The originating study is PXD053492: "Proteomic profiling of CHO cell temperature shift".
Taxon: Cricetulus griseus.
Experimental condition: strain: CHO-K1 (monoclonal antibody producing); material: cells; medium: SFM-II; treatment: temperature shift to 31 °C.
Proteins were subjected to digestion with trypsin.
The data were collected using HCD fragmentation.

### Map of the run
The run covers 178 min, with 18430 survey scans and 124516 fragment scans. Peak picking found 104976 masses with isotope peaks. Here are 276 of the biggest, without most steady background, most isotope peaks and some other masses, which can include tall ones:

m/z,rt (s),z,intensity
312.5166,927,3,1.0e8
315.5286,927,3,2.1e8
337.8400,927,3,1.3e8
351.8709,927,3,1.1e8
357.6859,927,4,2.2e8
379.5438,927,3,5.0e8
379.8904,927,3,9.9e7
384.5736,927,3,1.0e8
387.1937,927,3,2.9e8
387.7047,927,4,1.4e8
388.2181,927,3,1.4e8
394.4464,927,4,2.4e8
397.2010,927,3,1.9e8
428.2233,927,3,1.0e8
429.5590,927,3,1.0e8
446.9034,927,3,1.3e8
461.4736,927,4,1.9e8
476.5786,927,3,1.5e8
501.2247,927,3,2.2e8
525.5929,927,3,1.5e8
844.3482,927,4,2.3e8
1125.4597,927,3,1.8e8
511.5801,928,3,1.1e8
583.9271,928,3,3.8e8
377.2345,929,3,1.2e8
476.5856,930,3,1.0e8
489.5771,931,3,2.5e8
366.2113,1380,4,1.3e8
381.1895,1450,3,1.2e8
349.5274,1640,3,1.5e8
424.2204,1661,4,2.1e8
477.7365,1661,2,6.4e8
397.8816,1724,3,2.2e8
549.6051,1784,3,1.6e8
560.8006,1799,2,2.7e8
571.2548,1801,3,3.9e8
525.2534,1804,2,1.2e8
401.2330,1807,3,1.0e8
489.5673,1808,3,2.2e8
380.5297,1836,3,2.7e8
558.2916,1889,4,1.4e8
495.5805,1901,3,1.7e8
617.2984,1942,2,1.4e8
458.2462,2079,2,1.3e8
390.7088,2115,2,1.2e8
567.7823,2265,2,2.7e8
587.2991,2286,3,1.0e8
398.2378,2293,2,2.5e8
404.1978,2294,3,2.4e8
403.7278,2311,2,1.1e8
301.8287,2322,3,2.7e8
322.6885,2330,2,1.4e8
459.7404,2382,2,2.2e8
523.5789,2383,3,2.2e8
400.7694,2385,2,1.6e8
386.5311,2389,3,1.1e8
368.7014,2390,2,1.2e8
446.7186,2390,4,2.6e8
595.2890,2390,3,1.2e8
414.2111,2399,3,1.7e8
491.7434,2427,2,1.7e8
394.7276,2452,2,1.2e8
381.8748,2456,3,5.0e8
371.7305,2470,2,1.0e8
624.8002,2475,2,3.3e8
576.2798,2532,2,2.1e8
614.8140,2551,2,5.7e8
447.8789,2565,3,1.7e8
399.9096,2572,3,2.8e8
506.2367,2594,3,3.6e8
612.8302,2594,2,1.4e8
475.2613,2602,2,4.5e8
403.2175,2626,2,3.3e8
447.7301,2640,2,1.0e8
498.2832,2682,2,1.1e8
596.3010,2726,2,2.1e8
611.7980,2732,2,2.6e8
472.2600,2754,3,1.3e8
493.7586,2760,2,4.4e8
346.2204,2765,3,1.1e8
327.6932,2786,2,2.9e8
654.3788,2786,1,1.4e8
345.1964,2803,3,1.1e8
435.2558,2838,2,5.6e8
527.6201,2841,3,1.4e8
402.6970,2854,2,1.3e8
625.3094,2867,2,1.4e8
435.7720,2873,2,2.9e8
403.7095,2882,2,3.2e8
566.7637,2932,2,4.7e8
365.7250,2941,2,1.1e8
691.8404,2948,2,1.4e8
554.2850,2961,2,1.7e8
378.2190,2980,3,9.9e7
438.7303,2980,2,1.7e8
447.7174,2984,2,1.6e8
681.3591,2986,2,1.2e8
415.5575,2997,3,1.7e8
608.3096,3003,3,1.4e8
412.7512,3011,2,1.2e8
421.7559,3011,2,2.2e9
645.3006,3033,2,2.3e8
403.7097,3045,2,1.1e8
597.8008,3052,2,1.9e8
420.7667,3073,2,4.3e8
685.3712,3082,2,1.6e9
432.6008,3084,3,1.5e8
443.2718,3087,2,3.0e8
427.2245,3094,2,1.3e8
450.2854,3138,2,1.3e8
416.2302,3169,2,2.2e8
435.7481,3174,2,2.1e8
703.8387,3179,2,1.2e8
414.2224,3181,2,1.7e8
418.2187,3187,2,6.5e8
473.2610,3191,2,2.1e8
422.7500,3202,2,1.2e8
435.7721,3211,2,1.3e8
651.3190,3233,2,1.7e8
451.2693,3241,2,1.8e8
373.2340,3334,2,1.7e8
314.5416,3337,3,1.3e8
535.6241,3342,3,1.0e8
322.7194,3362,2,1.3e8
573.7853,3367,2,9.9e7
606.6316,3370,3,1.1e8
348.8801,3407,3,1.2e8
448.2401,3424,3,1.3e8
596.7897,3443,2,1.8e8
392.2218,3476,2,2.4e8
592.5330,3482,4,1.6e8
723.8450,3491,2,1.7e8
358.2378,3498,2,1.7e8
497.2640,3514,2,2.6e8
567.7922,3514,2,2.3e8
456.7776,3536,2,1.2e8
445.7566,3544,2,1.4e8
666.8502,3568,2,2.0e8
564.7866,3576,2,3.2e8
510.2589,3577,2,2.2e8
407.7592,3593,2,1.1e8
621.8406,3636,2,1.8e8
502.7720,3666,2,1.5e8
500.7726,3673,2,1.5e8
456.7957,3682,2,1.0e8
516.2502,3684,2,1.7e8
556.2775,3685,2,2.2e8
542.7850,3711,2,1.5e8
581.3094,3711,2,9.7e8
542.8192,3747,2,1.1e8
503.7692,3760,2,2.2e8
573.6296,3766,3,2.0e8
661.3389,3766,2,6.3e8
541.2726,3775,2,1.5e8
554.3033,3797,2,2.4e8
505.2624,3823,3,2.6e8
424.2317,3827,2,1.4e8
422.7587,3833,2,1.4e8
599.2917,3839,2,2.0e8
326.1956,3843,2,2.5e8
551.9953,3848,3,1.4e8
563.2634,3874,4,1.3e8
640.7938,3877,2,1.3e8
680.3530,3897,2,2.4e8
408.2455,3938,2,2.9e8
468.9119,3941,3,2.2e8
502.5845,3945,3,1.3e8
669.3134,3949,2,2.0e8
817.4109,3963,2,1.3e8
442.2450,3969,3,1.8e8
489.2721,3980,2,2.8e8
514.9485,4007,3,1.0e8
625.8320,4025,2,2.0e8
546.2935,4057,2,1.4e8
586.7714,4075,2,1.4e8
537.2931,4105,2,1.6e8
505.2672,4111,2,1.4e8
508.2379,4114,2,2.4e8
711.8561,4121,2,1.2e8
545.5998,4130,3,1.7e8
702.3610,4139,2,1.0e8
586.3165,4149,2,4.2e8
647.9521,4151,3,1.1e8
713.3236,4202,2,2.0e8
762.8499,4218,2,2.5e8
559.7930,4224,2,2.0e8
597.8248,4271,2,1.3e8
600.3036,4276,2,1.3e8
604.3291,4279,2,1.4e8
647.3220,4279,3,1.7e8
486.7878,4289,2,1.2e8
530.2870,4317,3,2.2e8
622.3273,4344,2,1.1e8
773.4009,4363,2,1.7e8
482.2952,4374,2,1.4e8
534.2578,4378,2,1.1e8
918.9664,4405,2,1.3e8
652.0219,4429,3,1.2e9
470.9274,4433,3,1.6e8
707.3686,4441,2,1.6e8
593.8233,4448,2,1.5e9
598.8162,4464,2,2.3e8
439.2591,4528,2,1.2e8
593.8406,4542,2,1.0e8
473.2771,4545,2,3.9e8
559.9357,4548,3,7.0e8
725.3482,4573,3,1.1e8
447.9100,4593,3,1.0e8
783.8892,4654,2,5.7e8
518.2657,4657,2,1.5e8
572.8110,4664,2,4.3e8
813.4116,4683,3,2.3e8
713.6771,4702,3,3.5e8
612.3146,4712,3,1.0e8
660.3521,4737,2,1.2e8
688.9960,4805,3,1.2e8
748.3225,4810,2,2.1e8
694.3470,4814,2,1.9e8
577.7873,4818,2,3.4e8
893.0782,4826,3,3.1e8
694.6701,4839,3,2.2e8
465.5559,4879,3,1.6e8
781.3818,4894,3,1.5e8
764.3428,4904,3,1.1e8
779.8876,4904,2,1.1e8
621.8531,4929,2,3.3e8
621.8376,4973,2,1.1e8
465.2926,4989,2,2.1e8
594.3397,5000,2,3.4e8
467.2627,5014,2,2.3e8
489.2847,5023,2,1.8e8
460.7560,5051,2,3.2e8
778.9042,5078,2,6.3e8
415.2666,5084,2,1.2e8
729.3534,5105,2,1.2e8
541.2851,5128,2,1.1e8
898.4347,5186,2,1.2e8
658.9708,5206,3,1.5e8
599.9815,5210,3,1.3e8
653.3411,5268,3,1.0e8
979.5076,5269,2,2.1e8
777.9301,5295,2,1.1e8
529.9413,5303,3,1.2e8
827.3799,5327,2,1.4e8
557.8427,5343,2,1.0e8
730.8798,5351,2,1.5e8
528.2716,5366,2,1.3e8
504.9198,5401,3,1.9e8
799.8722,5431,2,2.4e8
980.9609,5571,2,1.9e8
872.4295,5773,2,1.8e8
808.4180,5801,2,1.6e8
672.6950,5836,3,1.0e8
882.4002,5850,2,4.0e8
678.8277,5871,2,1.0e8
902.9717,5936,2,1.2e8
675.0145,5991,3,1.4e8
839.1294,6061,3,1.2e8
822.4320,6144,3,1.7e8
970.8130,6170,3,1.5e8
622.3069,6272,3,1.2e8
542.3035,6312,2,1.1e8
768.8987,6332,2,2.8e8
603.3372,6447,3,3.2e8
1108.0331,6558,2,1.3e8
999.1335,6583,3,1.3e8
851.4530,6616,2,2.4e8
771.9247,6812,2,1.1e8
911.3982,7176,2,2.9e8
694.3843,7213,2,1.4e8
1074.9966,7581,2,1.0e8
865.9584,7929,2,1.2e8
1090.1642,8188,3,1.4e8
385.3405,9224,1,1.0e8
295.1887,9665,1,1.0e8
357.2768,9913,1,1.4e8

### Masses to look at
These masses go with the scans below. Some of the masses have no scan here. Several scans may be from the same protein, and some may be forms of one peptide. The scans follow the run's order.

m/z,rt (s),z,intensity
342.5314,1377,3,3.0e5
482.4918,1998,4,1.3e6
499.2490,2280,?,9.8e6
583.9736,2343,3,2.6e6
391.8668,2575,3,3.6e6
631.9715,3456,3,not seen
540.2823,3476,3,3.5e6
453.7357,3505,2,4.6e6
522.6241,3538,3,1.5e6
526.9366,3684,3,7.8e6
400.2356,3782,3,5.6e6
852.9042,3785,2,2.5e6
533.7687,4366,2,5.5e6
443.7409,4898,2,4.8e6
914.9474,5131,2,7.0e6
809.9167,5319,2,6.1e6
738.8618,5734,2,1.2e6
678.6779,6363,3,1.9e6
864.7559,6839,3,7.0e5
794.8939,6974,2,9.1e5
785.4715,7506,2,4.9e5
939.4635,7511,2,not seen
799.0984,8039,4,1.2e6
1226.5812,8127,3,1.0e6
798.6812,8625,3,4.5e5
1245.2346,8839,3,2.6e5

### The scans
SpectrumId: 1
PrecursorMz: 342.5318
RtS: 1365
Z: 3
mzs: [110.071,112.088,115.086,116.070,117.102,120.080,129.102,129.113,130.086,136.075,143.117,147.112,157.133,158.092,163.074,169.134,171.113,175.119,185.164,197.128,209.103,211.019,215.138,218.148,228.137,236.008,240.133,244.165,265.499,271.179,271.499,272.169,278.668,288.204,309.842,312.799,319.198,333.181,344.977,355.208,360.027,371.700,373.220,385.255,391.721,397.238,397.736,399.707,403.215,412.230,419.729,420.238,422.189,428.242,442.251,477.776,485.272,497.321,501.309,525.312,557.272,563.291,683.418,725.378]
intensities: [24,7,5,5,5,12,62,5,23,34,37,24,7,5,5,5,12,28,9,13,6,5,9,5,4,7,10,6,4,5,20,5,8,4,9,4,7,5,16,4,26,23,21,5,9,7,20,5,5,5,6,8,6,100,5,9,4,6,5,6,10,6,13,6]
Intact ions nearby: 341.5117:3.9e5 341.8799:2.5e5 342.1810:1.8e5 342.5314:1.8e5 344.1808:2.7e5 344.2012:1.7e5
Rank 1: AVLGEQRPR
Confidence: secure, 99%
Close rivals: none in contention
From: Transcription factor 25 (Tcf25, A0A061IHW2)
Peak annotations:
| m/z | ion |
|---|---|
| 175.119 | y1 |
| 272.169 | y2 |
| 278.668 | y4(2+) |
| 371.700 | y6(2+) |
| 428.242 | y7(2+) |
| 477.776 | y8(2+) |
| 171.113 | b2 |
| 158.092 | y1-17 |
| 419.729 | y7-17(2+) |
| 143.117 | a2 |
| 112.088 | Imm-R-17 |
| 129.113 | Imm-R |

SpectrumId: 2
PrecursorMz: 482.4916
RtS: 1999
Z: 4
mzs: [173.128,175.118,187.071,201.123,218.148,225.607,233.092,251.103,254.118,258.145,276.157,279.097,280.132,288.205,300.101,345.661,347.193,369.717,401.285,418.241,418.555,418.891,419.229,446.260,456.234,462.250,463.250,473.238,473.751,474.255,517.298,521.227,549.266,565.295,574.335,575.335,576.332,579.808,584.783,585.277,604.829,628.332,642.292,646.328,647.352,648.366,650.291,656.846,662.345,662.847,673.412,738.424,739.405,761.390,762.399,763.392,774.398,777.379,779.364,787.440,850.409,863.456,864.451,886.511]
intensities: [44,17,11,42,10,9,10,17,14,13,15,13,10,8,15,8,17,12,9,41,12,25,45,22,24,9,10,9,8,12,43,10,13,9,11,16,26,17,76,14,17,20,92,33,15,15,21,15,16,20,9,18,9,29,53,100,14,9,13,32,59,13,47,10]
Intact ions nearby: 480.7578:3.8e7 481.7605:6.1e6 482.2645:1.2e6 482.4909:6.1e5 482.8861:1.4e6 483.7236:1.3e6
Rank 1: PTHNGPDGGAHVNGSQIIR
Confidence: probable, 90%
Close rivals: none in contention
From: Presequence protease, mitochondrial (Pitrm1, G3GR85)
Peak annotations:
| m/z | ion |
|---|---|
| 175.118 | y1 |
| 288.205 | y2 |
| 401.285 | y3 |
| 673.412 | y6 |
| 787.440 | y7 |
| 886.511 | y8 |
| 604.829 | y12(2+) |
| 662.345 | y13(2+) |
| 474.255 | y14(3+) |
| 225.607 | b4(2+) |
| 254.118 | b5(2+) |
| 521.227 | b11(2+) |
| 662.847 | y13(2+) iso1 |

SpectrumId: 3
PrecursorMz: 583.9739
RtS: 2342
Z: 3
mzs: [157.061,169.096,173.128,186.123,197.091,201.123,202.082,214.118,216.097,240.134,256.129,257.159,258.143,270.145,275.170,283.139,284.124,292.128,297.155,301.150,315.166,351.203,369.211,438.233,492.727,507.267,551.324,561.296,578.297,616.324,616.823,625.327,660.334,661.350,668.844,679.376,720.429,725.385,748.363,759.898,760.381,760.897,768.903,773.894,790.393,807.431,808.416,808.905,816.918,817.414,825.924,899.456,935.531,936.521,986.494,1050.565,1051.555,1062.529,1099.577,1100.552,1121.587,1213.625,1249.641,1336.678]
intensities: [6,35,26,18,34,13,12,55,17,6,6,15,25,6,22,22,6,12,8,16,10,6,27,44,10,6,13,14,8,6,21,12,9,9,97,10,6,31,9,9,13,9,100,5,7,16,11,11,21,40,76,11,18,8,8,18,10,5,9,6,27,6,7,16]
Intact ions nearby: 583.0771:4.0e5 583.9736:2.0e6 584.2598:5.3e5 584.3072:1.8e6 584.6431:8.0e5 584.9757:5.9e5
Rank 1: VNSLSQADKQQIYQK
Confidence: secure, 99%
Close rivals: none in contention
From: Presequence protease, mitochondrial (Pitrm1, G3GR85)
Peak annotations:
| m/z | ion |
|---|---|
| 275.170 | y2 |
| 438.233 | y3 |
| 551.324 | y4 |
| 679.376 | y5 |
| 807.431 | y6 |
| 935.531 | y7 |
| 1050.565 | y8 |
| 1121.587 | y9 |
| 561.296 | y9(2+) |
| 1249.641 | y10 |
| 625.327 | y10(2+) |
| 1336.678 | y11 |
| 668.844 | y11(2+) |
| 725.385 | y12(2+) |
| 768.903 | y13(2+) |
| 825.924 | y14(2+) |
| 214.118 | b2 |
| 301.150 | b3 |
| 257.159 | y2-18 |
| 258.143 | y2-17 |
| 616.324 | y10-18(2+) |
| 616.823 | y10-17(2+) |
| 660.334 | y11-17(2+) |
| 759.898 | y13-18(2+) |
| 760.381 | y13-17(2+) |
| 816.918 | y14-18(2+) |
| 817.414 | y14-17(2+) |
| 197.091 | b2-17 |
| 283.139 | b3-18 |
| 284.124 | b3-17 |
| 186.123 | a2 |
| 578.297 | p-17(3+) |
| 173.128 | internal SL-28 |
| 201.123 | internal SL |
| 202.082 | internal NS |
| 216.097 | internal SQ |
| 292.128 | internal YQ |
| 297.155 | internal NSL-18 |
| 315.166 | internal NSL |

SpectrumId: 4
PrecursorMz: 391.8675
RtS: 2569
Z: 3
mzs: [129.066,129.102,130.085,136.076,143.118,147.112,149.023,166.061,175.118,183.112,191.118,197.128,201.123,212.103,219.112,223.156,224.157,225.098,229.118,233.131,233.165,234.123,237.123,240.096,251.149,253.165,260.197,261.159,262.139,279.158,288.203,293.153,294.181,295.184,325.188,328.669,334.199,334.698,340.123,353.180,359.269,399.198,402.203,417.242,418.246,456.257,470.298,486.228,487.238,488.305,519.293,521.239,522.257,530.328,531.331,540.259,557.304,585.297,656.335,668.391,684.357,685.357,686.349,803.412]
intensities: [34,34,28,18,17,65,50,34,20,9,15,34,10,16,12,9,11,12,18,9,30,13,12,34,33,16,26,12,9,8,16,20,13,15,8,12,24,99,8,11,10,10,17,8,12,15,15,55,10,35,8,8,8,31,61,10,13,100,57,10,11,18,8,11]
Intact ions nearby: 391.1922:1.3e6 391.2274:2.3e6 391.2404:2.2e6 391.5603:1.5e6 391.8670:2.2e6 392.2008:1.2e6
Rank 1: EQLFAVSHDK
Confidence: secure, 99%
Close rivals: none in contention
From: Presequence protease, mitochondrial (Pitrm1, G3GR85)
Peak annotations:
| m/z | ion |
|---|---|
| 147.112 | y1 |
| 262.139 | y2 |
| 399.198 | y3 |
| 486.228 | y4 |
| 585.297 | y5 |
| 293.153 | y5(2+) |
| 656.335 | y6 |
| 328.669 | y6(2+) |
| 803.412 | y7 |
| 402.203 | y7(2+) |
| 129.102 | y1-18 |
| 130.085 | y1-17 |
| 240.096 | b2-18 |
| 353.180 | b3-18 |
| 340.123 | internal SHD |

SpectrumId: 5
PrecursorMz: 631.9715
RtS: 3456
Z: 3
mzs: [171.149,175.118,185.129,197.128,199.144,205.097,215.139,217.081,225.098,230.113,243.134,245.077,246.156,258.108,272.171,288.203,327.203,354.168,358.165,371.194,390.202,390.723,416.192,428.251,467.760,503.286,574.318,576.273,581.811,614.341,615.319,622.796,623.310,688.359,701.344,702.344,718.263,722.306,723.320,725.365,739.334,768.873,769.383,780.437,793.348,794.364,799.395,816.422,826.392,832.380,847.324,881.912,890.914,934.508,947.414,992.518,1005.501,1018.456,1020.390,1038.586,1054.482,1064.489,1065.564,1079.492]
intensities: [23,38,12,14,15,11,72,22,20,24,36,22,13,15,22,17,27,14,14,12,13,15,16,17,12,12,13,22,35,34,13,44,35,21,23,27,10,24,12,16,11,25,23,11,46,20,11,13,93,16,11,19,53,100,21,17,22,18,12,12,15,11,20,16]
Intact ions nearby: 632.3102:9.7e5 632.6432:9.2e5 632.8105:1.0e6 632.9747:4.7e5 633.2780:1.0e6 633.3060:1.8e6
Rank 1: IEDSSGFSHPGPPPLNSR
Confidence: probable, 90%
Close rivals: none in contention
From: Transcription factor 25 (Tcf25, A0A061IHW2)
Peak annotations:
| m/z | ion |
|---|---|
| 175.118 | y1 |
| 780.437 | y7 |
| 390.723 | y7(2+) |
| 934.508 | y9 |
| 467.760 | y9(2+) |
| 725.365 | y14(2+) |
| 768.873 | y15(2+) |
| 826.392 | y16(2+) |
| 890.914 | y17(2+) |
| 243.134 | b2 |
| 358.165 | b3 |
| 881.912 | y17-18(2+) |
| 215.139 | a2 |
Likely interfering peptide: ADLQNHLDTAQNALQDK, 3+, precursor 632.31. Ions: y4 503.286, y5 574.318, y6 688.359, y7 816.422

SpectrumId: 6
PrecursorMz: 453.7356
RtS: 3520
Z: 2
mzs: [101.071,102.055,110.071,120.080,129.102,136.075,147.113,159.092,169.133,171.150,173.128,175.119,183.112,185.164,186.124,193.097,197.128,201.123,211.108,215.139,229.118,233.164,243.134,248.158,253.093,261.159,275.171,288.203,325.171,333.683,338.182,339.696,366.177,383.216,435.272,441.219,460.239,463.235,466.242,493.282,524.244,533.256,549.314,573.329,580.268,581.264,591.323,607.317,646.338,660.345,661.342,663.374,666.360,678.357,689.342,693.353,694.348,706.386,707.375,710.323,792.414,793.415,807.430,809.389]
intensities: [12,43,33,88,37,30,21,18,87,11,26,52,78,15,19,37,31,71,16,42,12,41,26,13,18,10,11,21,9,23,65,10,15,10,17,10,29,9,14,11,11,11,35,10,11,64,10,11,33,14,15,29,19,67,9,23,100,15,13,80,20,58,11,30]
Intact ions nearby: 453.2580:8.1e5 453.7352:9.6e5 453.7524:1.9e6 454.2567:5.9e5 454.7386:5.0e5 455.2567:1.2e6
Rank 1: EVENFLR
Confidence: secure, 99%
Close rivals: none in contention
From: Presequence protease, mitochondrial (Pitrm1, G3GR85)
Peak annotations:
| m/z | ion |
|---|---|
| 175.119 | y1 |
| 288.203 | y2 |
| 435.272 | y3 |
| 549.314 | y4 |
| 678.357 | y5 |
| 229.118 | b2 |
| 660.345 | y5-18 |
| 211.108 | b2-18 |
| 102.055 | a1 |
| 201.123 | a2 |
| 120.080 | Imm-F |

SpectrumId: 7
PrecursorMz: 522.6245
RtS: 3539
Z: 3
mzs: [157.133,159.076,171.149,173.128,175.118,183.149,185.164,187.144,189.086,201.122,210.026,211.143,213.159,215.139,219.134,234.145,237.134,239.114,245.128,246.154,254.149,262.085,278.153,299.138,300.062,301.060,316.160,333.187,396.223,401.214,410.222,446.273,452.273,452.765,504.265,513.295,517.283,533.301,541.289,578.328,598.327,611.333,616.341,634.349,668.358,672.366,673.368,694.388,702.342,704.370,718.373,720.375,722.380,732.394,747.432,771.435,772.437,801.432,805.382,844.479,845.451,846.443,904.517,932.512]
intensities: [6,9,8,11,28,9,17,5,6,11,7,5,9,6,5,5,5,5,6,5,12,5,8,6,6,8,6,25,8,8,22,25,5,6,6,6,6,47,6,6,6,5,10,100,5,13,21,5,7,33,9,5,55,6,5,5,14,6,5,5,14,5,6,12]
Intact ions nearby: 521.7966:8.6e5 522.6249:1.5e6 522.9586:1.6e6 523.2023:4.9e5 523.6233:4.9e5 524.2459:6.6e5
Rank 1: LVVHEGSPITSISAR
Confidence: secure, 99%
Close rivals: none in contention
From: WD repeat-containing protein 13 (H671_xg20664, A0A061HUP4)
Peak annotations:
| m/z | ion |
|---|---|
| 175.118 | y1 |
| 246.154 | y2 |
| 333.187 | y3 |
| 446.273 | y4 |
| 533.301 | y5 |
| 634.349 | y6 |
| 747.432 | y7 |
| 844.479 | y8 |
| 213.159 | b2 |
| 578.328 | b5 |
| 722.380 | b7 |
| 410.222 | b8(2+) |
| 932.512 | b9 |
| 517.283 | b10(2+) |
| 316.160 | y3-17 |
| 616.341 | y6-18 |
| 668.358 | y13-18(2+) |
| 718.373 | y14-17(2+) |
| 704.370 | b7-18 |
| 401.214 | b8-18(2+) |
| 185.164 | a2 |
| 694.388 | a7 |
| 904.517 | a9 |
| 159.076 | internal SA |
| 173.128 | internal SI-28 |
| 183.149 | internal PI-28 |
| 187.144 | internal IT-28 |
| 189.086 | internal TS |
| 201.122 | internal SI |
| 211.143 | internal PI |
| 215.139 | internal IT |
| 237.134 | internal VH |

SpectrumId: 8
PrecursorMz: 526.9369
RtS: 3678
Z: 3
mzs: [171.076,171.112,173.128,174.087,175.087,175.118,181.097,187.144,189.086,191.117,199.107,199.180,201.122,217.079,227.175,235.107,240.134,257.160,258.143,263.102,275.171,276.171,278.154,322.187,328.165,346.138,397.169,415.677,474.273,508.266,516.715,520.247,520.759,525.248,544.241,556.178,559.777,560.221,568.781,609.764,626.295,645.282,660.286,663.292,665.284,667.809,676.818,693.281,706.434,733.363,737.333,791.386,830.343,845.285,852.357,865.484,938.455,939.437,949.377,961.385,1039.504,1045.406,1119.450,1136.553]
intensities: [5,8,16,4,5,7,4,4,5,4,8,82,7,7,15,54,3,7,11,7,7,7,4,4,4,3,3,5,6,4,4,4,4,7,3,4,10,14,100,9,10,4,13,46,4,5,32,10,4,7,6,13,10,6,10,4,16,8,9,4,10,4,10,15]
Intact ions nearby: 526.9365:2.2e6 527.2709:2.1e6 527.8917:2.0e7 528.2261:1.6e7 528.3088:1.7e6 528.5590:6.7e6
Rank 1: LITDPTFKPC[Carbamidomethyl]QMK
Confidence: secure, 99%
Close rivals: none in contention
From: Presequence protease, mitochondrial (Pitrm1, G3GR85)
Peak annotations:
| m/z | ion |
|---|---|
| 278.154 | y2 |
| 663.292 | y5 |
| 791.386 | y6 |
| 938.455 | y7 |
| 1039.504 | y8 |
| 1136.553 | y9 |
| 568.781 | y9(2+) |
| 626.295 | y10(2+) |
| 676.818 | y11(2+) |
| 733.363 | y12(2+) |
| 227.175 | b2 |
| 559.777 | y9-18(2+) |
| 667.809 | y11-18(2+) |
| 199.180 | a2 |
| 171.112 | internal PT-28 |
| 181.097 | internal PT-18 |
| 199.107 | internal PT |
| 276.171 | internal FK |
| 474.273 | internal PTFK |
Likely interfering peptide: DFTVSAMHGDMDQK, 3+, precursor 527.89. Ions: b2 263.102, y2 275.171, y6 693.281, y7 830.343, y8 961.385, y10 1119.450

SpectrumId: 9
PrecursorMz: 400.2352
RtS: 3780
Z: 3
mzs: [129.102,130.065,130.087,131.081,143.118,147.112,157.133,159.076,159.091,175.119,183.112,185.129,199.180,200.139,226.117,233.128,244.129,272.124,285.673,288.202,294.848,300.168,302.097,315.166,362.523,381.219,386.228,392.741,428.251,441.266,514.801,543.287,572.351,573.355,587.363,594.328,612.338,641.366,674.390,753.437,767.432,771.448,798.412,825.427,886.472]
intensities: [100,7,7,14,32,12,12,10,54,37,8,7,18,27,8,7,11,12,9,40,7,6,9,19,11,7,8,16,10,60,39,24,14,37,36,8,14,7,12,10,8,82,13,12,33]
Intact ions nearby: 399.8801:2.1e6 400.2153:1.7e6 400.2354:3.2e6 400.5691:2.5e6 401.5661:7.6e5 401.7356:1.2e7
Rank 1: IAKDPSWLIR
Confidence: secure, 99%
Close rivals: none in contention
From: Presequence protease, mitochondrial (Pitrm1, G3GR85)
Peak annotations:
| m/z | ion |
|---|---|
| 175.119 | y1 |
| 288.202 | y2 |
| 587.363 | y4 |
| 674.390 | y5 |
| 771.448 | y6 |
| 386.228 | y6(2+) |
| 886.472 | y7 |
| 185.129 | b2 |
| 428.251 | b4 |
| 612.338 | b6 |
| 798.412 | b7 |
| 285.673 | y4-17(2+) |
| 753.437 | y6-18 |
| 594.328 | b6-18 |
| 157.133 | a2 |
| 200.139 | internal AK |
| 244.129 | internal KD |
| 300.168 | internal WL |
| 315.166 | internal AKD |
| 159.091 | Imm-W |

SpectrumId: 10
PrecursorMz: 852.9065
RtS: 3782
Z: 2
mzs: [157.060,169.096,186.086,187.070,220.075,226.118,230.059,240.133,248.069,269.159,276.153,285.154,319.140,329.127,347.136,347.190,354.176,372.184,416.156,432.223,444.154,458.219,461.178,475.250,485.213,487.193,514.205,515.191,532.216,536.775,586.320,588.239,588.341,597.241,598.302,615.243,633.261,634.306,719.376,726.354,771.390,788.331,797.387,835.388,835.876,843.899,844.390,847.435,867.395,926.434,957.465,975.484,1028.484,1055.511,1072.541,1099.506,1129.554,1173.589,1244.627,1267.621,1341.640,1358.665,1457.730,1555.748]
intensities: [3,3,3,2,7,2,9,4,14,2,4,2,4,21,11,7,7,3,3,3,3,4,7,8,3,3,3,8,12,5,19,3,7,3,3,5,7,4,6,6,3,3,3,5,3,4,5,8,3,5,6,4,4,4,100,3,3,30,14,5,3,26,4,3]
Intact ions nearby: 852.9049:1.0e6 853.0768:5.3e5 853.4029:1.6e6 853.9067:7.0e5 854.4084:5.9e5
Rank 1: C[Carbamidomethyl]SVNATPQQMLQAEK
Confidence: secure, 99%
Close rivals: none in contention
From: Presequence protease, mitochondrial (Pitrm1, G3GR85)
Peak annotations:
| m/z | ion |
|---|---|
| 276.153 | y2 |
| 347.190 | y3 |
| 475.250 | y4 |
| 588.341 | y5 |
| 719.376 | y6 |
| 847.435 | y7 |
| 975.484 | y8 |
| 1072.541 | y9 |
| 536.775 | y9(2+) |
| 1173.589 | y10 |
| 1244.627 | y11 |
| 1358.665 | y12 |
| 1457.730 | y13 |
| 248.069 | b2 |
| 347.136 | b3 |
| 461.178 | b4 |
| 532.216 | b5 |
| 633.261 | b6 |
| 458.219 | y4-17 |
| 957.465 | y8-18 |
| 1055.511 | y9-17 |
| 1341.640 | y12-17 |
| 230.059 | b2-18 |
| 329.127 | b3-18 |
| 444.154 | b4-17 |
| 514.205 | b5-18 |
| 515.191 | b5-17 |
| 615.243 | b6-18 |
| 220.075 | a2 |
| 319.140 | a3 |
| 843.899 | p-18(2+) |
| 844.390 | p-17(2+) |
| 186.086 | internal NA |
| 226.118 | internal PQ |
| 285.154 | internal VNA |
| 354.176 | internal PQQ |
| 372.184 | internal SVNA |
| 485.213 | internal PQQM |
| 598.302 | internal PQQML |
| 726.354 | internal PQQMLQ |

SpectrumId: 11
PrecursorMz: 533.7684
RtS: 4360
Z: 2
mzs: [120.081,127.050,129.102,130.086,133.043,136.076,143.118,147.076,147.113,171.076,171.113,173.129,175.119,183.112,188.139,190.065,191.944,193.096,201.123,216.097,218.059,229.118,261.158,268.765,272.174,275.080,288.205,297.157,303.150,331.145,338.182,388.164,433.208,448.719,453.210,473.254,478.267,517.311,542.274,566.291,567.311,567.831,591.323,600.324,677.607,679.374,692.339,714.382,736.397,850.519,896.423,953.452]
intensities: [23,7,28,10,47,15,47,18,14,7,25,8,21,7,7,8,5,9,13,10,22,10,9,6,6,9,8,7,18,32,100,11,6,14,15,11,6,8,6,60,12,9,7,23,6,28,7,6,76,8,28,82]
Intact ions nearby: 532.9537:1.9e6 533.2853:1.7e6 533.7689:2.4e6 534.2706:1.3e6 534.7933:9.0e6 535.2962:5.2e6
Rank 1: LGC[Carbamidomethyl]GILDYR
Confidence: secure, 99%
Close rivals: none in contention
From: Presequence protease, mitochondrial (Pitrm1, G3GR85)
Peak annotations:
| m/z | ion |
|---|---|
| 175.119 | y1 |
| 338.182 | y2 |
| 453.210 | y3 |
| 566.291 | y4 |
| 679.374 | y5 |
| 736.397 | y6 |
| 896.423 | y7 |
| 448.719 | y7(2+) |
| 953.452 | y8 |
| 171.113 | b2 |
| 331.145 | b3 |
| 388.164 | b4 |
| 143.118 | a2 |
| 303.150 | a3 |
| 190.065 | internal GC[Carbamidomethyl]-28 |
| 201.123 | internal LD-28 |
| 218.059 | internal GC[Carbamidomethyl] |
| 229.118 | internal LD |
| 275.080 | internal GC[Carbamidomethyl]G |
| 133.043 | Imm-C(cam) |
| 136.076 | Imm-Y |

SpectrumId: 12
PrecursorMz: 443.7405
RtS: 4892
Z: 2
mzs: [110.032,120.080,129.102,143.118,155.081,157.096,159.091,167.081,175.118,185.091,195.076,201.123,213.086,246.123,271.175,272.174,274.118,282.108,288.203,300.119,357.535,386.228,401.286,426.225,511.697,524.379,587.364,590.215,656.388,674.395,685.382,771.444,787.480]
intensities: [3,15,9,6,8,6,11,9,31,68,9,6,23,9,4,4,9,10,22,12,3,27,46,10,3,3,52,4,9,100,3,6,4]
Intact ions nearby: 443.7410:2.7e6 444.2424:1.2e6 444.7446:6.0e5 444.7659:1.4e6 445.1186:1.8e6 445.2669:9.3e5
Relative to scan 9, this peptide measures about 312.22 Da lighter. Shared peaks include that scan's y1, y2, y4, y5, y6 and y6(2+). Moved by the same mass: that scan's b6 to 300.119 (b3 here).
Rank 1: DPSWLIR
Confidence: secure, 99%
Close rivals: none in contention
From: Presequence protease, mitochondrial (Pitrm1, G3GR85)
Peak annotations:
| m/z | ion |
|---|---|
| 175.118 | y1 |
| 288.203 | y2 |
| 401.286 | y3 |
| 587.364 | y4 |
| 674.395 | y5 |
| 771.444 | y6 |
| 386.228 | y6(2+) |
| 213.086 | b2 |
| 300.119 | b3 |
| 271.175 | y2-17 |
| 656.388 | y5-18 |
| 195.076 | b2-18 |
| 282.108 | b3-18 |
| 185.091 | a2 |
| 246.123 | internal SW-28 |
| 274.118 | internal SW |
| 159.091 | Imm-W |

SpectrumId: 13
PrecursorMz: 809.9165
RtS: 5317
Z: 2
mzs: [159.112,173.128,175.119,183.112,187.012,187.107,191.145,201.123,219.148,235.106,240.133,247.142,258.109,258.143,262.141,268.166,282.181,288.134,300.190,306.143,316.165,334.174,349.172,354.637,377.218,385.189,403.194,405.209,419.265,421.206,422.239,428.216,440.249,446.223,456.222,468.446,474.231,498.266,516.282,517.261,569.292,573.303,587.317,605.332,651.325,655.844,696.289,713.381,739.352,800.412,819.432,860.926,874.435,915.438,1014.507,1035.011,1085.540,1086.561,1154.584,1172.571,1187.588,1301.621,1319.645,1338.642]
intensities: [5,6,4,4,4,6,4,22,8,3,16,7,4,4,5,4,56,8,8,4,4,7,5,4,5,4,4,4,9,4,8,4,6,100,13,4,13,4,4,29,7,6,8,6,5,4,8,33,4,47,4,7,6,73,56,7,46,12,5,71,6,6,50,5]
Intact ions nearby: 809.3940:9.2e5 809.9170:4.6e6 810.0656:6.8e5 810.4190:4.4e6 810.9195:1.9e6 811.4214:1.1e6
Rank 1: LSVFSAVDSPVAPSDK
Confidence: secure, 99%
Close rivals: none in contention
From: Presequence protease, mitochondrial (Pitrm1, G3GR85)
Peak annotations:
| m/z | ion |
|---|---|
| 262.141 | y2 |
| 349.172 | y3 |
| 446.223 | y4 |
| 517.261 | y5 |
| 713.381 | y7 |
| 800.412 | y8 |
| 915.438 | y9 |
| 1014.507 | y10 |
| 1085.540 | y11 |
| 1172.571 | y12 |
| 1319.645 | y13 |
| 201.123 | b2 |
| 300.190 | b3 |
| 605.332 | b6 |
| 819.432 | b8 |
| 428.216 | y4-18 |
| 1301.621 | y13-18 |
| 651.325 | y13-18(2+) |
| 183.112 | b2-18 |
| 282.181 | b3-18 |
| 516.282 | b5-18 |
| 587.317 | b6-18 |
| 173.128 | a2 |
| 159.112 | internal SV-28 |
| 187.107 | internal SV |
| 219.148 | internal VF-28 |
| 235.106 | internal FS |
| 240.133 | internal SAV-18 |
| 247.142 | internal VF |
| 258.143 | internal SAV |
| 268.166 | internal PVA |
| 288.134 | internal FSA-18 |
| 306.143 | internal FSA |
| 316.165 | internal SVF-18 |
| 334.174 | internal SVF |
| 405.209 | internal VFSA |
| 421.206 | internal SVFS |

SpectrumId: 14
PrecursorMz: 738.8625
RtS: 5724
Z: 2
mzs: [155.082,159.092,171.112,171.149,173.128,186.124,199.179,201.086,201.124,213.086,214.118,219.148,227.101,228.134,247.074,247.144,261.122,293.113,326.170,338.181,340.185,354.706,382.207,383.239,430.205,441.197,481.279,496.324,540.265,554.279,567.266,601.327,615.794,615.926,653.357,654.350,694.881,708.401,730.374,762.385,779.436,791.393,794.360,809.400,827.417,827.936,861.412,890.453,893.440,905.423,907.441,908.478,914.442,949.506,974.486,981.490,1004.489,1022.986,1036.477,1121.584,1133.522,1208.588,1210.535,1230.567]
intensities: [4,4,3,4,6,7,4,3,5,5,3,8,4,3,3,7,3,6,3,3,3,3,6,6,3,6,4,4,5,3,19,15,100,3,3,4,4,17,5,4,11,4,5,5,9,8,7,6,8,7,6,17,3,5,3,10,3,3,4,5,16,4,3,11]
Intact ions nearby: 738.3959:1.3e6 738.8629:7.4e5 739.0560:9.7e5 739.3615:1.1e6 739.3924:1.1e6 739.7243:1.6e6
Rank 1: not identified
Some peaks fit a peptide that may have been co-isolated: VPDLDISSPGINVEAPDIHVK, 3+, precursor 739.06. Ions: y3 383.239, y4 496.324, b5 540.265, y6 708.401, y7 779.436, b8 827.417, y8 908.478, b10 981.490

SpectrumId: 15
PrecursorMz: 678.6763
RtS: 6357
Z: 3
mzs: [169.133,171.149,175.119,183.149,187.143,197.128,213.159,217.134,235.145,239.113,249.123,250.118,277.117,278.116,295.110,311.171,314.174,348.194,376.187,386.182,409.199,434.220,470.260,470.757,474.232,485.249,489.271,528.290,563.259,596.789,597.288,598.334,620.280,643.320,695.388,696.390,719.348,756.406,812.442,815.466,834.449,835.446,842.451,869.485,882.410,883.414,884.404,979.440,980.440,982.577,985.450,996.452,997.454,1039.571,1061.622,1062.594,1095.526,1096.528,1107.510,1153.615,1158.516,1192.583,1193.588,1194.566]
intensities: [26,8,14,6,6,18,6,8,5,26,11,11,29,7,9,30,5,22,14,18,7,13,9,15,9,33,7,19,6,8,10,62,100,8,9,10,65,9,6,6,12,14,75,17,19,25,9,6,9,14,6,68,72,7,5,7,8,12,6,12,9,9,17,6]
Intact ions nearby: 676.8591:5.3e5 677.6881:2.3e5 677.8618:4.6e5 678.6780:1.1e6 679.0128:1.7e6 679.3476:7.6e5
Rank 1: THFVLPFPVNYVGEC[Carbamidomethyl]VR
Confidence: secure, 99%
Close rivals: none in contention
From: Presequence protease, mitochondrial (Pitrm1, G3GR85)
Peak annotations:
| m/z | ion |
|---|---|
| 175.119 | y1 |
| 434.220 | y3 |
| 563.259 | y4 |
| 620.280 | y5 |
| 719.348 | y6 |
| 882.410 | y7 |
| 996.452 | y8 |
| 1095.526 | y9 |
| 1192.583 | y10 |
| 596.789 | y10(2+) |
| 239.113 | b2 |
| 386.182 | b3 |
| 485.249 | b4 |
| 598.334 | b5 |
| 695.388 | b6 |
| 348.194 | b6(2+) |
| 842.451 | b7 |
| 470.260 | b8(2+) |
| 979.440 | y8-17 |
| 169.133 | internal PV-28 |
| 197.128 | internal PV |
| 213.159 | internal VL |
| 311.171 | internal PVN |
| 474.232 | internal PVNY |
| 597.288 | y10(2+) iso1 |
| 997.454 | y8 iso1 |

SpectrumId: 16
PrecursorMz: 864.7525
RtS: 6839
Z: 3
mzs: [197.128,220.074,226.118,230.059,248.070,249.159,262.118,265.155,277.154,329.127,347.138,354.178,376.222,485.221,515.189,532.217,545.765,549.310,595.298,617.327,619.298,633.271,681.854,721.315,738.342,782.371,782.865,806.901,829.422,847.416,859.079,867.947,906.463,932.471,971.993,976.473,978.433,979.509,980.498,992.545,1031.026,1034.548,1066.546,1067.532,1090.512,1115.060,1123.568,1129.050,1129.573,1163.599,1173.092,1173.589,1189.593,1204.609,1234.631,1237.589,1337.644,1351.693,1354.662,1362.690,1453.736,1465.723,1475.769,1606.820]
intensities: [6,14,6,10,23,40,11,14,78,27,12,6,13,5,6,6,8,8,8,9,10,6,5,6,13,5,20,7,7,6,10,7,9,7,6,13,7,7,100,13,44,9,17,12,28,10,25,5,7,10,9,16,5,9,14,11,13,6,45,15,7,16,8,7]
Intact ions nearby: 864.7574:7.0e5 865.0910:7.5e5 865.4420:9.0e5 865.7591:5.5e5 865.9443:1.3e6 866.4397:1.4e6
Relative to scan 10, the neutral mass is about 887.44 Da heavier. Recurring here: that scan's b2, b3, b5 and b6. Shifted by that mass: scan 10's y2 to 1163.599 (y9 here), y3 to 1234.631 (y10 here), y4 to 1362.690 (y11 here), y5 to 1475.769 (y12 here), y6 to 1606.820 (y13 here).
Rank 1: C[Carbamidomethyl]SVNATPQQMLQAEKEVENFLR
Confidence: secure, 99%
Close rivals: none in contention
From: Presequence protease, mitochondrial (Pitrm1, G3GR85)
Peak annotations:
| m/z | ion |
|---|---|
| 549.310 | y4 |
| 906.463 | y7 |
| 1034.548 | y8 |
| 1163.599 | y9 |
| 1234.631 | y10 |
| 1362.690 | y11 |
| 681.854 | y11(2+) |
| 1475.769 | y12 |
| 1606.820 | y13 |
| 867.947 | y14(2+) |
| 980.498 | y16(2+) |
| 1031.026 | y17(2+) |
| 1066.546 | y18(2+) |
| 1123.568 | y19(2+) |
| 1173.092 | y20(2+) |
| 248.070 | b2 |
| 347.138 | b3 |
| 532.217 | b5 |
| 633.271 | b6 |
| 971.993 | y16-17(2+) |
| 1115.060 | y19-17(2+) |
| 230.059 | b2-18 |
| 329.127 | b3-18 |
| 515.189 | b5-17 |
| 220.074 | a2 |
| 859.079 | p-17(3+) |
| 226.118 | internal PQ |
| 262.118 | internal NF |
| 354.178 | internal PQQ |
| 1173.589 | y20(2+) iso1 |

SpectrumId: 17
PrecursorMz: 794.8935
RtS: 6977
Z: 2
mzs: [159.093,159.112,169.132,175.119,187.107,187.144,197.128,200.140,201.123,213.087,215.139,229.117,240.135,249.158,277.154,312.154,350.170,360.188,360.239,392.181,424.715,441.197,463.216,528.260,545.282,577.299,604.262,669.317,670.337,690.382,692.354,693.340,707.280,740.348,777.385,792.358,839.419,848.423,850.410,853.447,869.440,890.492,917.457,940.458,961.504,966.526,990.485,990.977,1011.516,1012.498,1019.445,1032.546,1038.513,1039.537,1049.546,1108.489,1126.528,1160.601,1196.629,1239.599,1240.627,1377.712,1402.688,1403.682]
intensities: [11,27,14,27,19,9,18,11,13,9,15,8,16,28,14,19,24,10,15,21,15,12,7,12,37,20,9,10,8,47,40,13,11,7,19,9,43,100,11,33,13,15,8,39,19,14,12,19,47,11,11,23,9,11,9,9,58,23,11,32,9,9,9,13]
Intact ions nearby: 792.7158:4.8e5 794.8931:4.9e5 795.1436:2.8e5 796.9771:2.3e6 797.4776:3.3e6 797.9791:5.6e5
Rank 1: SVYLDATFFPC[Carbamidomethyl]LR
Confidence: secure, 99%
Close rivals: none in contention
From: Presequence protease, mitochondrial (Pitrm1, G3GR85)
Peak annotations:
| m/z | ion |
|---|---|
| 175.119 | y1 |
| 545.282 | y4 |
| 692.354 | y5 |
| 839.419 | y6 |
| 940.458 | y7 |
| 1011.516 | y8 |
| 1126.528 | y9 |
| 1239.599 | y10 |
| 1402.688 | y11 |
| 187.107 | b2 |
| 350.170 | b3 |
| 528.260 | y4-17 |
| 693.340 | y11-17(2+) |
| 159.112 | a2 |
| 392.181 | internal YLD |
| 463.216 | internal YLDA |
| 1403.682 | y11 iso1 |

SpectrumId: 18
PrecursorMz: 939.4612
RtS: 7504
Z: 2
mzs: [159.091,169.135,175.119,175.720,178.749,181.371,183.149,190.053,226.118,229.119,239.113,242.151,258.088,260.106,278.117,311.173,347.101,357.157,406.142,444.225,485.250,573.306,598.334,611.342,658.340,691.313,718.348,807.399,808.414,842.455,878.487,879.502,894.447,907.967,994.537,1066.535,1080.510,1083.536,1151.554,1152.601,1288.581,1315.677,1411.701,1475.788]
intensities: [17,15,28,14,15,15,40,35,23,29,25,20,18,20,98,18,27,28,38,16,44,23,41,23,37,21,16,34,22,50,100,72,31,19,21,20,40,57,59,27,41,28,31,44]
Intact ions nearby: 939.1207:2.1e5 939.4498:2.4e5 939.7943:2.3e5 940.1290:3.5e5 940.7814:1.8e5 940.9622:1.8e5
Relative to scan 15, the neutral mass is about 156.10 Da lighter. Shared peaks include that scan's b2, b4, b5 and b7. Moved by the same mass: scan 15's y3 to 278.117 (y2 here).
Rank 1: THFVLPFPVNYVGEC[Carbamidomethyl]V
Confidence: probable, 90%
Close rivals: none in contention
From: Presequence protease, mitochondrial (Pitrm1, G3GR85)
Peak annotations:
| m/z | ion |
|---|---|
| 278.117 | y2 |
| 239.113 | b2 |
| 485.250 | b4 |
| 598.334 | b5 |
| 842.455 | b7 |
| 1315.677 | b11 |
| 658.340 | b11(2+) |
| 260.106 | y2-18 |
| 311.173 | internal PVN |
| 347.101 | internal GEC[Carbamidomethyl] |

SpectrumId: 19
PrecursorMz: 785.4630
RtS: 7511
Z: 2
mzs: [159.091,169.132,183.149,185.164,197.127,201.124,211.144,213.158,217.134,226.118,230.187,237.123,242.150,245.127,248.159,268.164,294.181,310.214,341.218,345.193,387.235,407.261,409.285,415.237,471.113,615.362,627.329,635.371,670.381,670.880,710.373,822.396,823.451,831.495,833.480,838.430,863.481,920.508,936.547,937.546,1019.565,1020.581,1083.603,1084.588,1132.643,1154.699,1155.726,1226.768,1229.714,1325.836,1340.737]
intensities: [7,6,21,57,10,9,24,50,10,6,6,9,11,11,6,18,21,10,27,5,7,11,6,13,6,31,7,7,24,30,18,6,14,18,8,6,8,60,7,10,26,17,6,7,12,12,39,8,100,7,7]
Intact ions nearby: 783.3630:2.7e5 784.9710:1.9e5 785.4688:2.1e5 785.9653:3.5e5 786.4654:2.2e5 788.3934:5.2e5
Rank 1: VLQPLVGEVDILFK
Confidence: secure, 99%
Close rivals: none in contention
From: CD166 antigen (Alcam, G3HRF8)
Peak annotations:
| m/z | ion |
|---|---|
| 294.181 | y2 |
| 407.261 | y3 |
| 635.371 | y5 |
| 863.481 | y7 |
| 920.508 | y8 |
| 1019.565 | y9 |
| 1132.643 | y10 |
| 1229.714 | y11 |
| 615.362 | y11(2+) |
| 213.158 | b2 |
| 341.218 | b3 |
| 1340.737 | y12-17 |
| 670.381 | y12-18(2+) |
| 670.880 | y12-17(2+) |
| 185.164 | a2 |
| 183.149 | internal PL-28 |
| 211.144 | internal PL |
| 226.118 | internal QP |
| 242.150 | internal LQ |

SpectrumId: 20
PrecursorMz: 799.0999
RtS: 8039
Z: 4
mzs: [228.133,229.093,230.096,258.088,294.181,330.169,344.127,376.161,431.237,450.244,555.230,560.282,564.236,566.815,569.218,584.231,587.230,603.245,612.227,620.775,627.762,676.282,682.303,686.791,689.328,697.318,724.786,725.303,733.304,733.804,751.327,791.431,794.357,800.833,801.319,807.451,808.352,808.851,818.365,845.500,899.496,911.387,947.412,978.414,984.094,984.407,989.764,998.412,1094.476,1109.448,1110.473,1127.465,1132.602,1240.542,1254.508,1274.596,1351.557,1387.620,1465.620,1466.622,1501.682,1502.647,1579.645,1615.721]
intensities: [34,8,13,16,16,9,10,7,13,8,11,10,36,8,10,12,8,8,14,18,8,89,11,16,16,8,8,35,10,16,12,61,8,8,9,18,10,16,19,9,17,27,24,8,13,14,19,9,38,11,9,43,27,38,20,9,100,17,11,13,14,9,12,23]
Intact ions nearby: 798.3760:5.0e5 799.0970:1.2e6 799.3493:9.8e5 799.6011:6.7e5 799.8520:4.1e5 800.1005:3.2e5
Rank 1: NLPDMMHLWSEIFNNPC[Carbamidomethyl]FEEEEHFK
Confidence: secure, 99%
Close rivals: none in contention
From: Presequence protease, mitochondrial (Pitrm1, G3GR85)
Peak annotations:
| m/z | ion |
|---|---|
| 294.181 | y2 |
| 431.237 | y3 |
| 560.282 | y4 |
| 689.328 | y5 |
| 818.365 | y6 |
| 947.412 | y7 |
| 1094.476 | y8 |
| 1254.508 | y9 |
| 627.762 | y9(2+) |
| 1351.557 | y10 |
| 676.282 | y10(2+) |
| 733.304 | y11(2+) |
| 1579.645 | y12 |
| 228.133 | b2 |
| 724.786 | y11-17(2+) |
| 911.387 | y14-18(2+) |
| 344.127 | internal PDM |
| 376.161 | internal FNN |
| 612.227 | internal PDMMH |
| 733.804 | y11(2+) iso1 |

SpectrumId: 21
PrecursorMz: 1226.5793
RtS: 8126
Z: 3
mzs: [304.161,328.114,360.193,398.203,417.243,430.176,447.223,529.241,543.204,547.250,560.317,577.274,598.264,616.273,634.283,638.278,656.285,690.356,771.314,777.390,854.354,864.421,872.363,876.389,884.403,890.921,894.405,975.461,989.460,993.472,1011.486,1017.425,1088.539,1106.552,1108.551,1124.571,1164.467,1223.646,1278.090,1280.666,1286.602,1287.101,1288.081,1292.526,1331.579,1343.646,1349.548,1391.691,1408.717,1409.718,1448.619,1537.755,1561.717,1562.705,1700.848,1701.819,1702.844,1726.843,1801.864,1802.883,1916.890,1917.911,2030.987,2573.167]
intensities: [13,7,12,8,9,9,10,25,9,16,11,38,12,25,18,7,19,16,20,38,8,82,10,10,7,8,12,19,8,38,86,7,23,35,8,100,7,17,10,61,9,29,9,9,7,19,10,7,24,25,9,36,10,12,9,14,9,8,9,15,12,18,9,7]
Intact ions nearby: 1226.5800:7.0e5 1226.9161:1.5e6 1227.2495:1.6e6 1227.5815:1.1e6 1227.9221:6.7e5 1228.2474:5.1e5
Rank 1: TGGMTVSPYVLPDDSQLDTYEQGVLFSSLC[Carbamidomethyl]LER
Confidence: secure, 99%
Close rivals: none in contention
From: Presequence protease, mitochondrial (Pitrm1, G3GR85)
Peak annotations:
| m/z | ion |
|---|---|
| 304.161 | y2 |
| 417.243 | y3 |
| 577.274 | y4 |
| 690.356 | y5 |
| 777.390 | y6 |
| 864.421 | y7 |
| 1011.486 | y8 |
| 1124.571 | y9 |
| 1223.646 | y10 |
| 1280.666 | y11 |
| 1408.717 | y12 |
| 1537.755 | y13 |
| 1700.848 | y14 |
| 1801.864 | y15 |
| 1916.890 | y16 |
| 1286.602 | y22(2+) |
| 547.250 | b6 |
| 634.283 | b7 |
| 894.405 | b9 |
| 993.472 | b10 |
| 1106.552 | b11 |
| 1391.691 | y12-17 |
| 1278.090 | y22-17(2+) |
| 430.176 | b5-18 |
| 529.241 | b6-18 |
| 616.273 | b7-18 |
| 876.389 | b9-18 |
| 975.461 | b10-18 |
| 1088.539 | b11-18 |
| 328.114 | internal PDD |
| 360.193 | internal PYV |
| 447.223 | internal VSPY |
| 543.204 | internal PDDSQ |
| 656.285 | internal PDDSQL |
| 1409.718 | y12 iso1 |
| 1802.883 | y15 iso1 |

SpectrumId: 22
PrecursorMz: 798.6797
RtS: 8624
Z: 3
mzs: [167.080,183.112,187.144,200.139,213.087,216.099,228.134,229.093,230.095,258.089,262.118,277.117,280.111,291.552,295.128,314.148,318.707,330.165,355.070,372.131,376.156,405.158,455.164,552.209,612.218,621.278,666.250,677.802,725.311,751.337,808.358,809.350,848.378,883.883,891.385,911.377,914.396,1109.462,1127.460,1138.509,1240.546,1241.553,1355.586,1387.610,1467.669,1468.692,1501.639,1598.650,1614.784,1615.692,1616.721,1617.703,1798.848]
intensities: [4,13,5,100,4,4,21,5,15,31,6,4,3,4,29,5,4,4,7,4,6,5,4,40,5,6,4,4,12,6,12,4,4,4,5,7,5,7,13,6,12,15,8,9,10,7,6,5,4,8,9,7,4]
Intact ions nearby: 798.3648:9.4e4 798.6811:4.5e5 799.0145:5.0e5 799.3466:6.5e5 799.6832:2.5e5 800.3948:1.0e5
Against scan 20, the neutral mass is about 799.35 Da lighter. Recurring here: scan 20's b2. Moved by the same mass: that scan's y8 to 295.128 (y2 here), y9 to 455.164 (y3 here), y10 to 552.209 (y4 here).
Rank 1: NLPDMMHLWSEIFNNPC[Carbamidomethyl]FE
Confidence: probable, 90%
Close rivals: none in contention
From: Presequence protease, mitochondrial (Pitrm1, G3GR85)
Peak annotations:
| m/z | ion |
|---|---|
| 295.128 | y2 |
| 455.164 | y3 |
| 552.209 | y4 |
| 666.250 | y5 |
| 228.134 | b2 |
| 1138.509 | b9 |
| 677.802 | b11(2+) |
| 1467.669 | b12 |
| 277.117 | y2-18 |
| 200.139 | a2 |
| 213.087 | internal PD |
| 229.093 | internal NN |
| 230.095 | internal PC[Carbamidomethyl]-28 |
| 258.089 | internal PC[Carbamidomethyl] |
| 262.118 | internal FN |
| 330.165 | internal SEI |
| 372.131 | internal NPC[Carbamidomethyl] |
| 405.158 | internal PC[Carbamidomethyl]F |
| 725.311 | internal PDMMHL |

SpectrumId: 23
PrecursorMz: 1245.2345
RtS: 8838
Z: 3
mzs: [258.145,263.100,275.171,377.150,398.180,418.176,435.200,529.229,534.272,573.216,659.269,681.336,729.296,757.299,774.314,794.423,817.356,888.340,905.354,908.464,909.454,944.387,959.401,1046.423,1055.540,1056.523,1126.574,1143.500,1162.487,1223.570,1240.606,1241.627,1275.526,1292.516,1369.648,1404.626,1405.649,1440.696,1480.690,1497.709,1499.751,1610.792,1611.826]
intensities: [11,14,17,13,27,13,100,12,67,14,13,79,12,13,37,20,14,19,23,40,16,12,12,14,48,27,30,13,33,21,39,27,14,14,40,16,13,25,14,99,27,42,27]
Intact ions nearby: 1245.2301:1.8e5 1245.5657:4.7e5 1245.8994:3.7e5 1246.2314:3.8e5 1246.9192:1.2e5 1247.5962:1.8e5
Rank 1: DFNPNWMSAVEILDDDNFLGAENAFNLFVC[Carbamidomethyl]QK
Confidence: secure, 99%
Close rivals: none in contention
From: DNA damage-binding protein 1 (Ddb1, A0A9J7FL88)
Peak annotations:
| m/z | ion |
|---|---|
| 275.171 | y2 |
| 435.200 | y3 |
| 534.272 | y4 |
| 681.336 | y5 |
| 794.423 | y6 |
| 908.464 | y7 |
| 1055.540 | y8 |
| 1126.574 | y9 |
| 1240.606 | y10 |
| 1369.648 | y11 |
| 1440.696 | y12 |
| 1497.709 | y13 |
| 1610.792 | y14 |
| 1480.690 | y26(2+) |
| 263.100 | b2 |
| 377.150 | b3 |
| 774.314 | b6 |
| 905.354 | b7 |
| 1162.487 | b10 |
| 1404.626 | b12 |
| 258.145 | y2-17 |
| 418.176 | y3-17 |
| 1223.570 | y10-17 |
| 757.299 | b6-17 |
| 888.340 | b7-17 |
| 1046.423 | b9-17 |
| 398.180 | internal PNW |

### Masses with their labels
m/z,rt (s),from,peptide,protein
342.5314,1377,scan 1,AVLGEQRPR,Tcf25
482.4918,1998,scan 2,PTHNGPDGGAHVNGSQIIR,Pitrm1
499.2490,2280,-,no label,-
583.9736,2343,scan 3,VNSLSQADKQQIYQK,Pitrm1
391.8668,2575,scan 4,EQLFAVSHDK,Pitrm1
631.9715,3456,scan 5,IEDSSGFSHPGPPPLNSR,Tcf25
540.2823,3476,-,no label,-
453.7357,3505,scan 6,EVENFLR,Pitrm1
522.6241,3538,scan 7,LVVHEGSPITSISAR,WD repeat-containing protein 13 (A0A061HUP4)
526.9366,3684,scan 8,LITDPTFKPC[Carbamidomethyl]QMK,Pitrm1
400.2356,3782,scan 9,IAKDPSWLIR,Pitrm1
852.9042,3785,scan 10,C[Carbamidomethyl]SVNATPQQMLQAEK,Pitrm1
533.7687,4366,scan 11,LGC[Carbamidomethyl]GILDYR,Pitrm1
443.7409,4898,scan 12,DPSWLIR,Pitrm1
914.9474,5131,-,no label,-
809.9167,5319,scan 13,LSVFSAVDSPVAPSDK,Pitrm1
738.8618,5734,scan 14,no label,-
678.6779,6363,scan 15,THFVLPFPVNYVGEC[Carbamidomethyl]VR,Pitrm1
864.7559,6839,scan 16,C[Carbamidomethyl]SVNATPQQMLQAEKEVENFLR,Pitrm1
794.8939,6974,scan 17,SVYLDATFFPC[Carbamidomethyl]LR,Pitrm1
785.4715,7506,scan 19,VLQPLVGEVDILFK,Alcam
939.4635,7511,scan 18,THFVLPFPVNYVGEC[Carbamidomethyl]V,Pitrm1
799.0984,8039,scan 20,NLPDMMHLWSEIFNNPC[Carbamidomethyl]FEEEEHFK,Pitrm1
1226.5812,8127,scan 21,TGGMTVSPYVLPDDSQLDTYEQGVLFSSLC[Carbamidomethyl]LER,Pitrm1
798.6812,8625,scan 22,NLPDMMHLWSEIFNNPC[Carbamidomethyl]FE,Pitrm1
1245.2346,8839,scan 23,DFNPNWMSAVEILDDDNFLGAENAFNLFVC[Carbamidomethyl]QK,Ddb1

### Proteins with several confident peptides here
- Scans 1 and 5: 2 peptides of Transcription factor 25 (Tcf25, A0A061IHW2). These scans cover residues 157-174 and 199-207 of its 676 residues.
- Scans 2, 3, 4, 6, 8, 9, 10, 11, 12, 13, 15, 16, 17, 18, 20, 21 and 22: 17 peptides of Presequence protease, mitochondrial (Pitrm1, G3GR85). These scans cover residues 161-173, 526-540, 625-633, 643-700, 780-801, 821-839, 841-870, 956-971, 990-999 and 1027-1036 of its 1036 residues.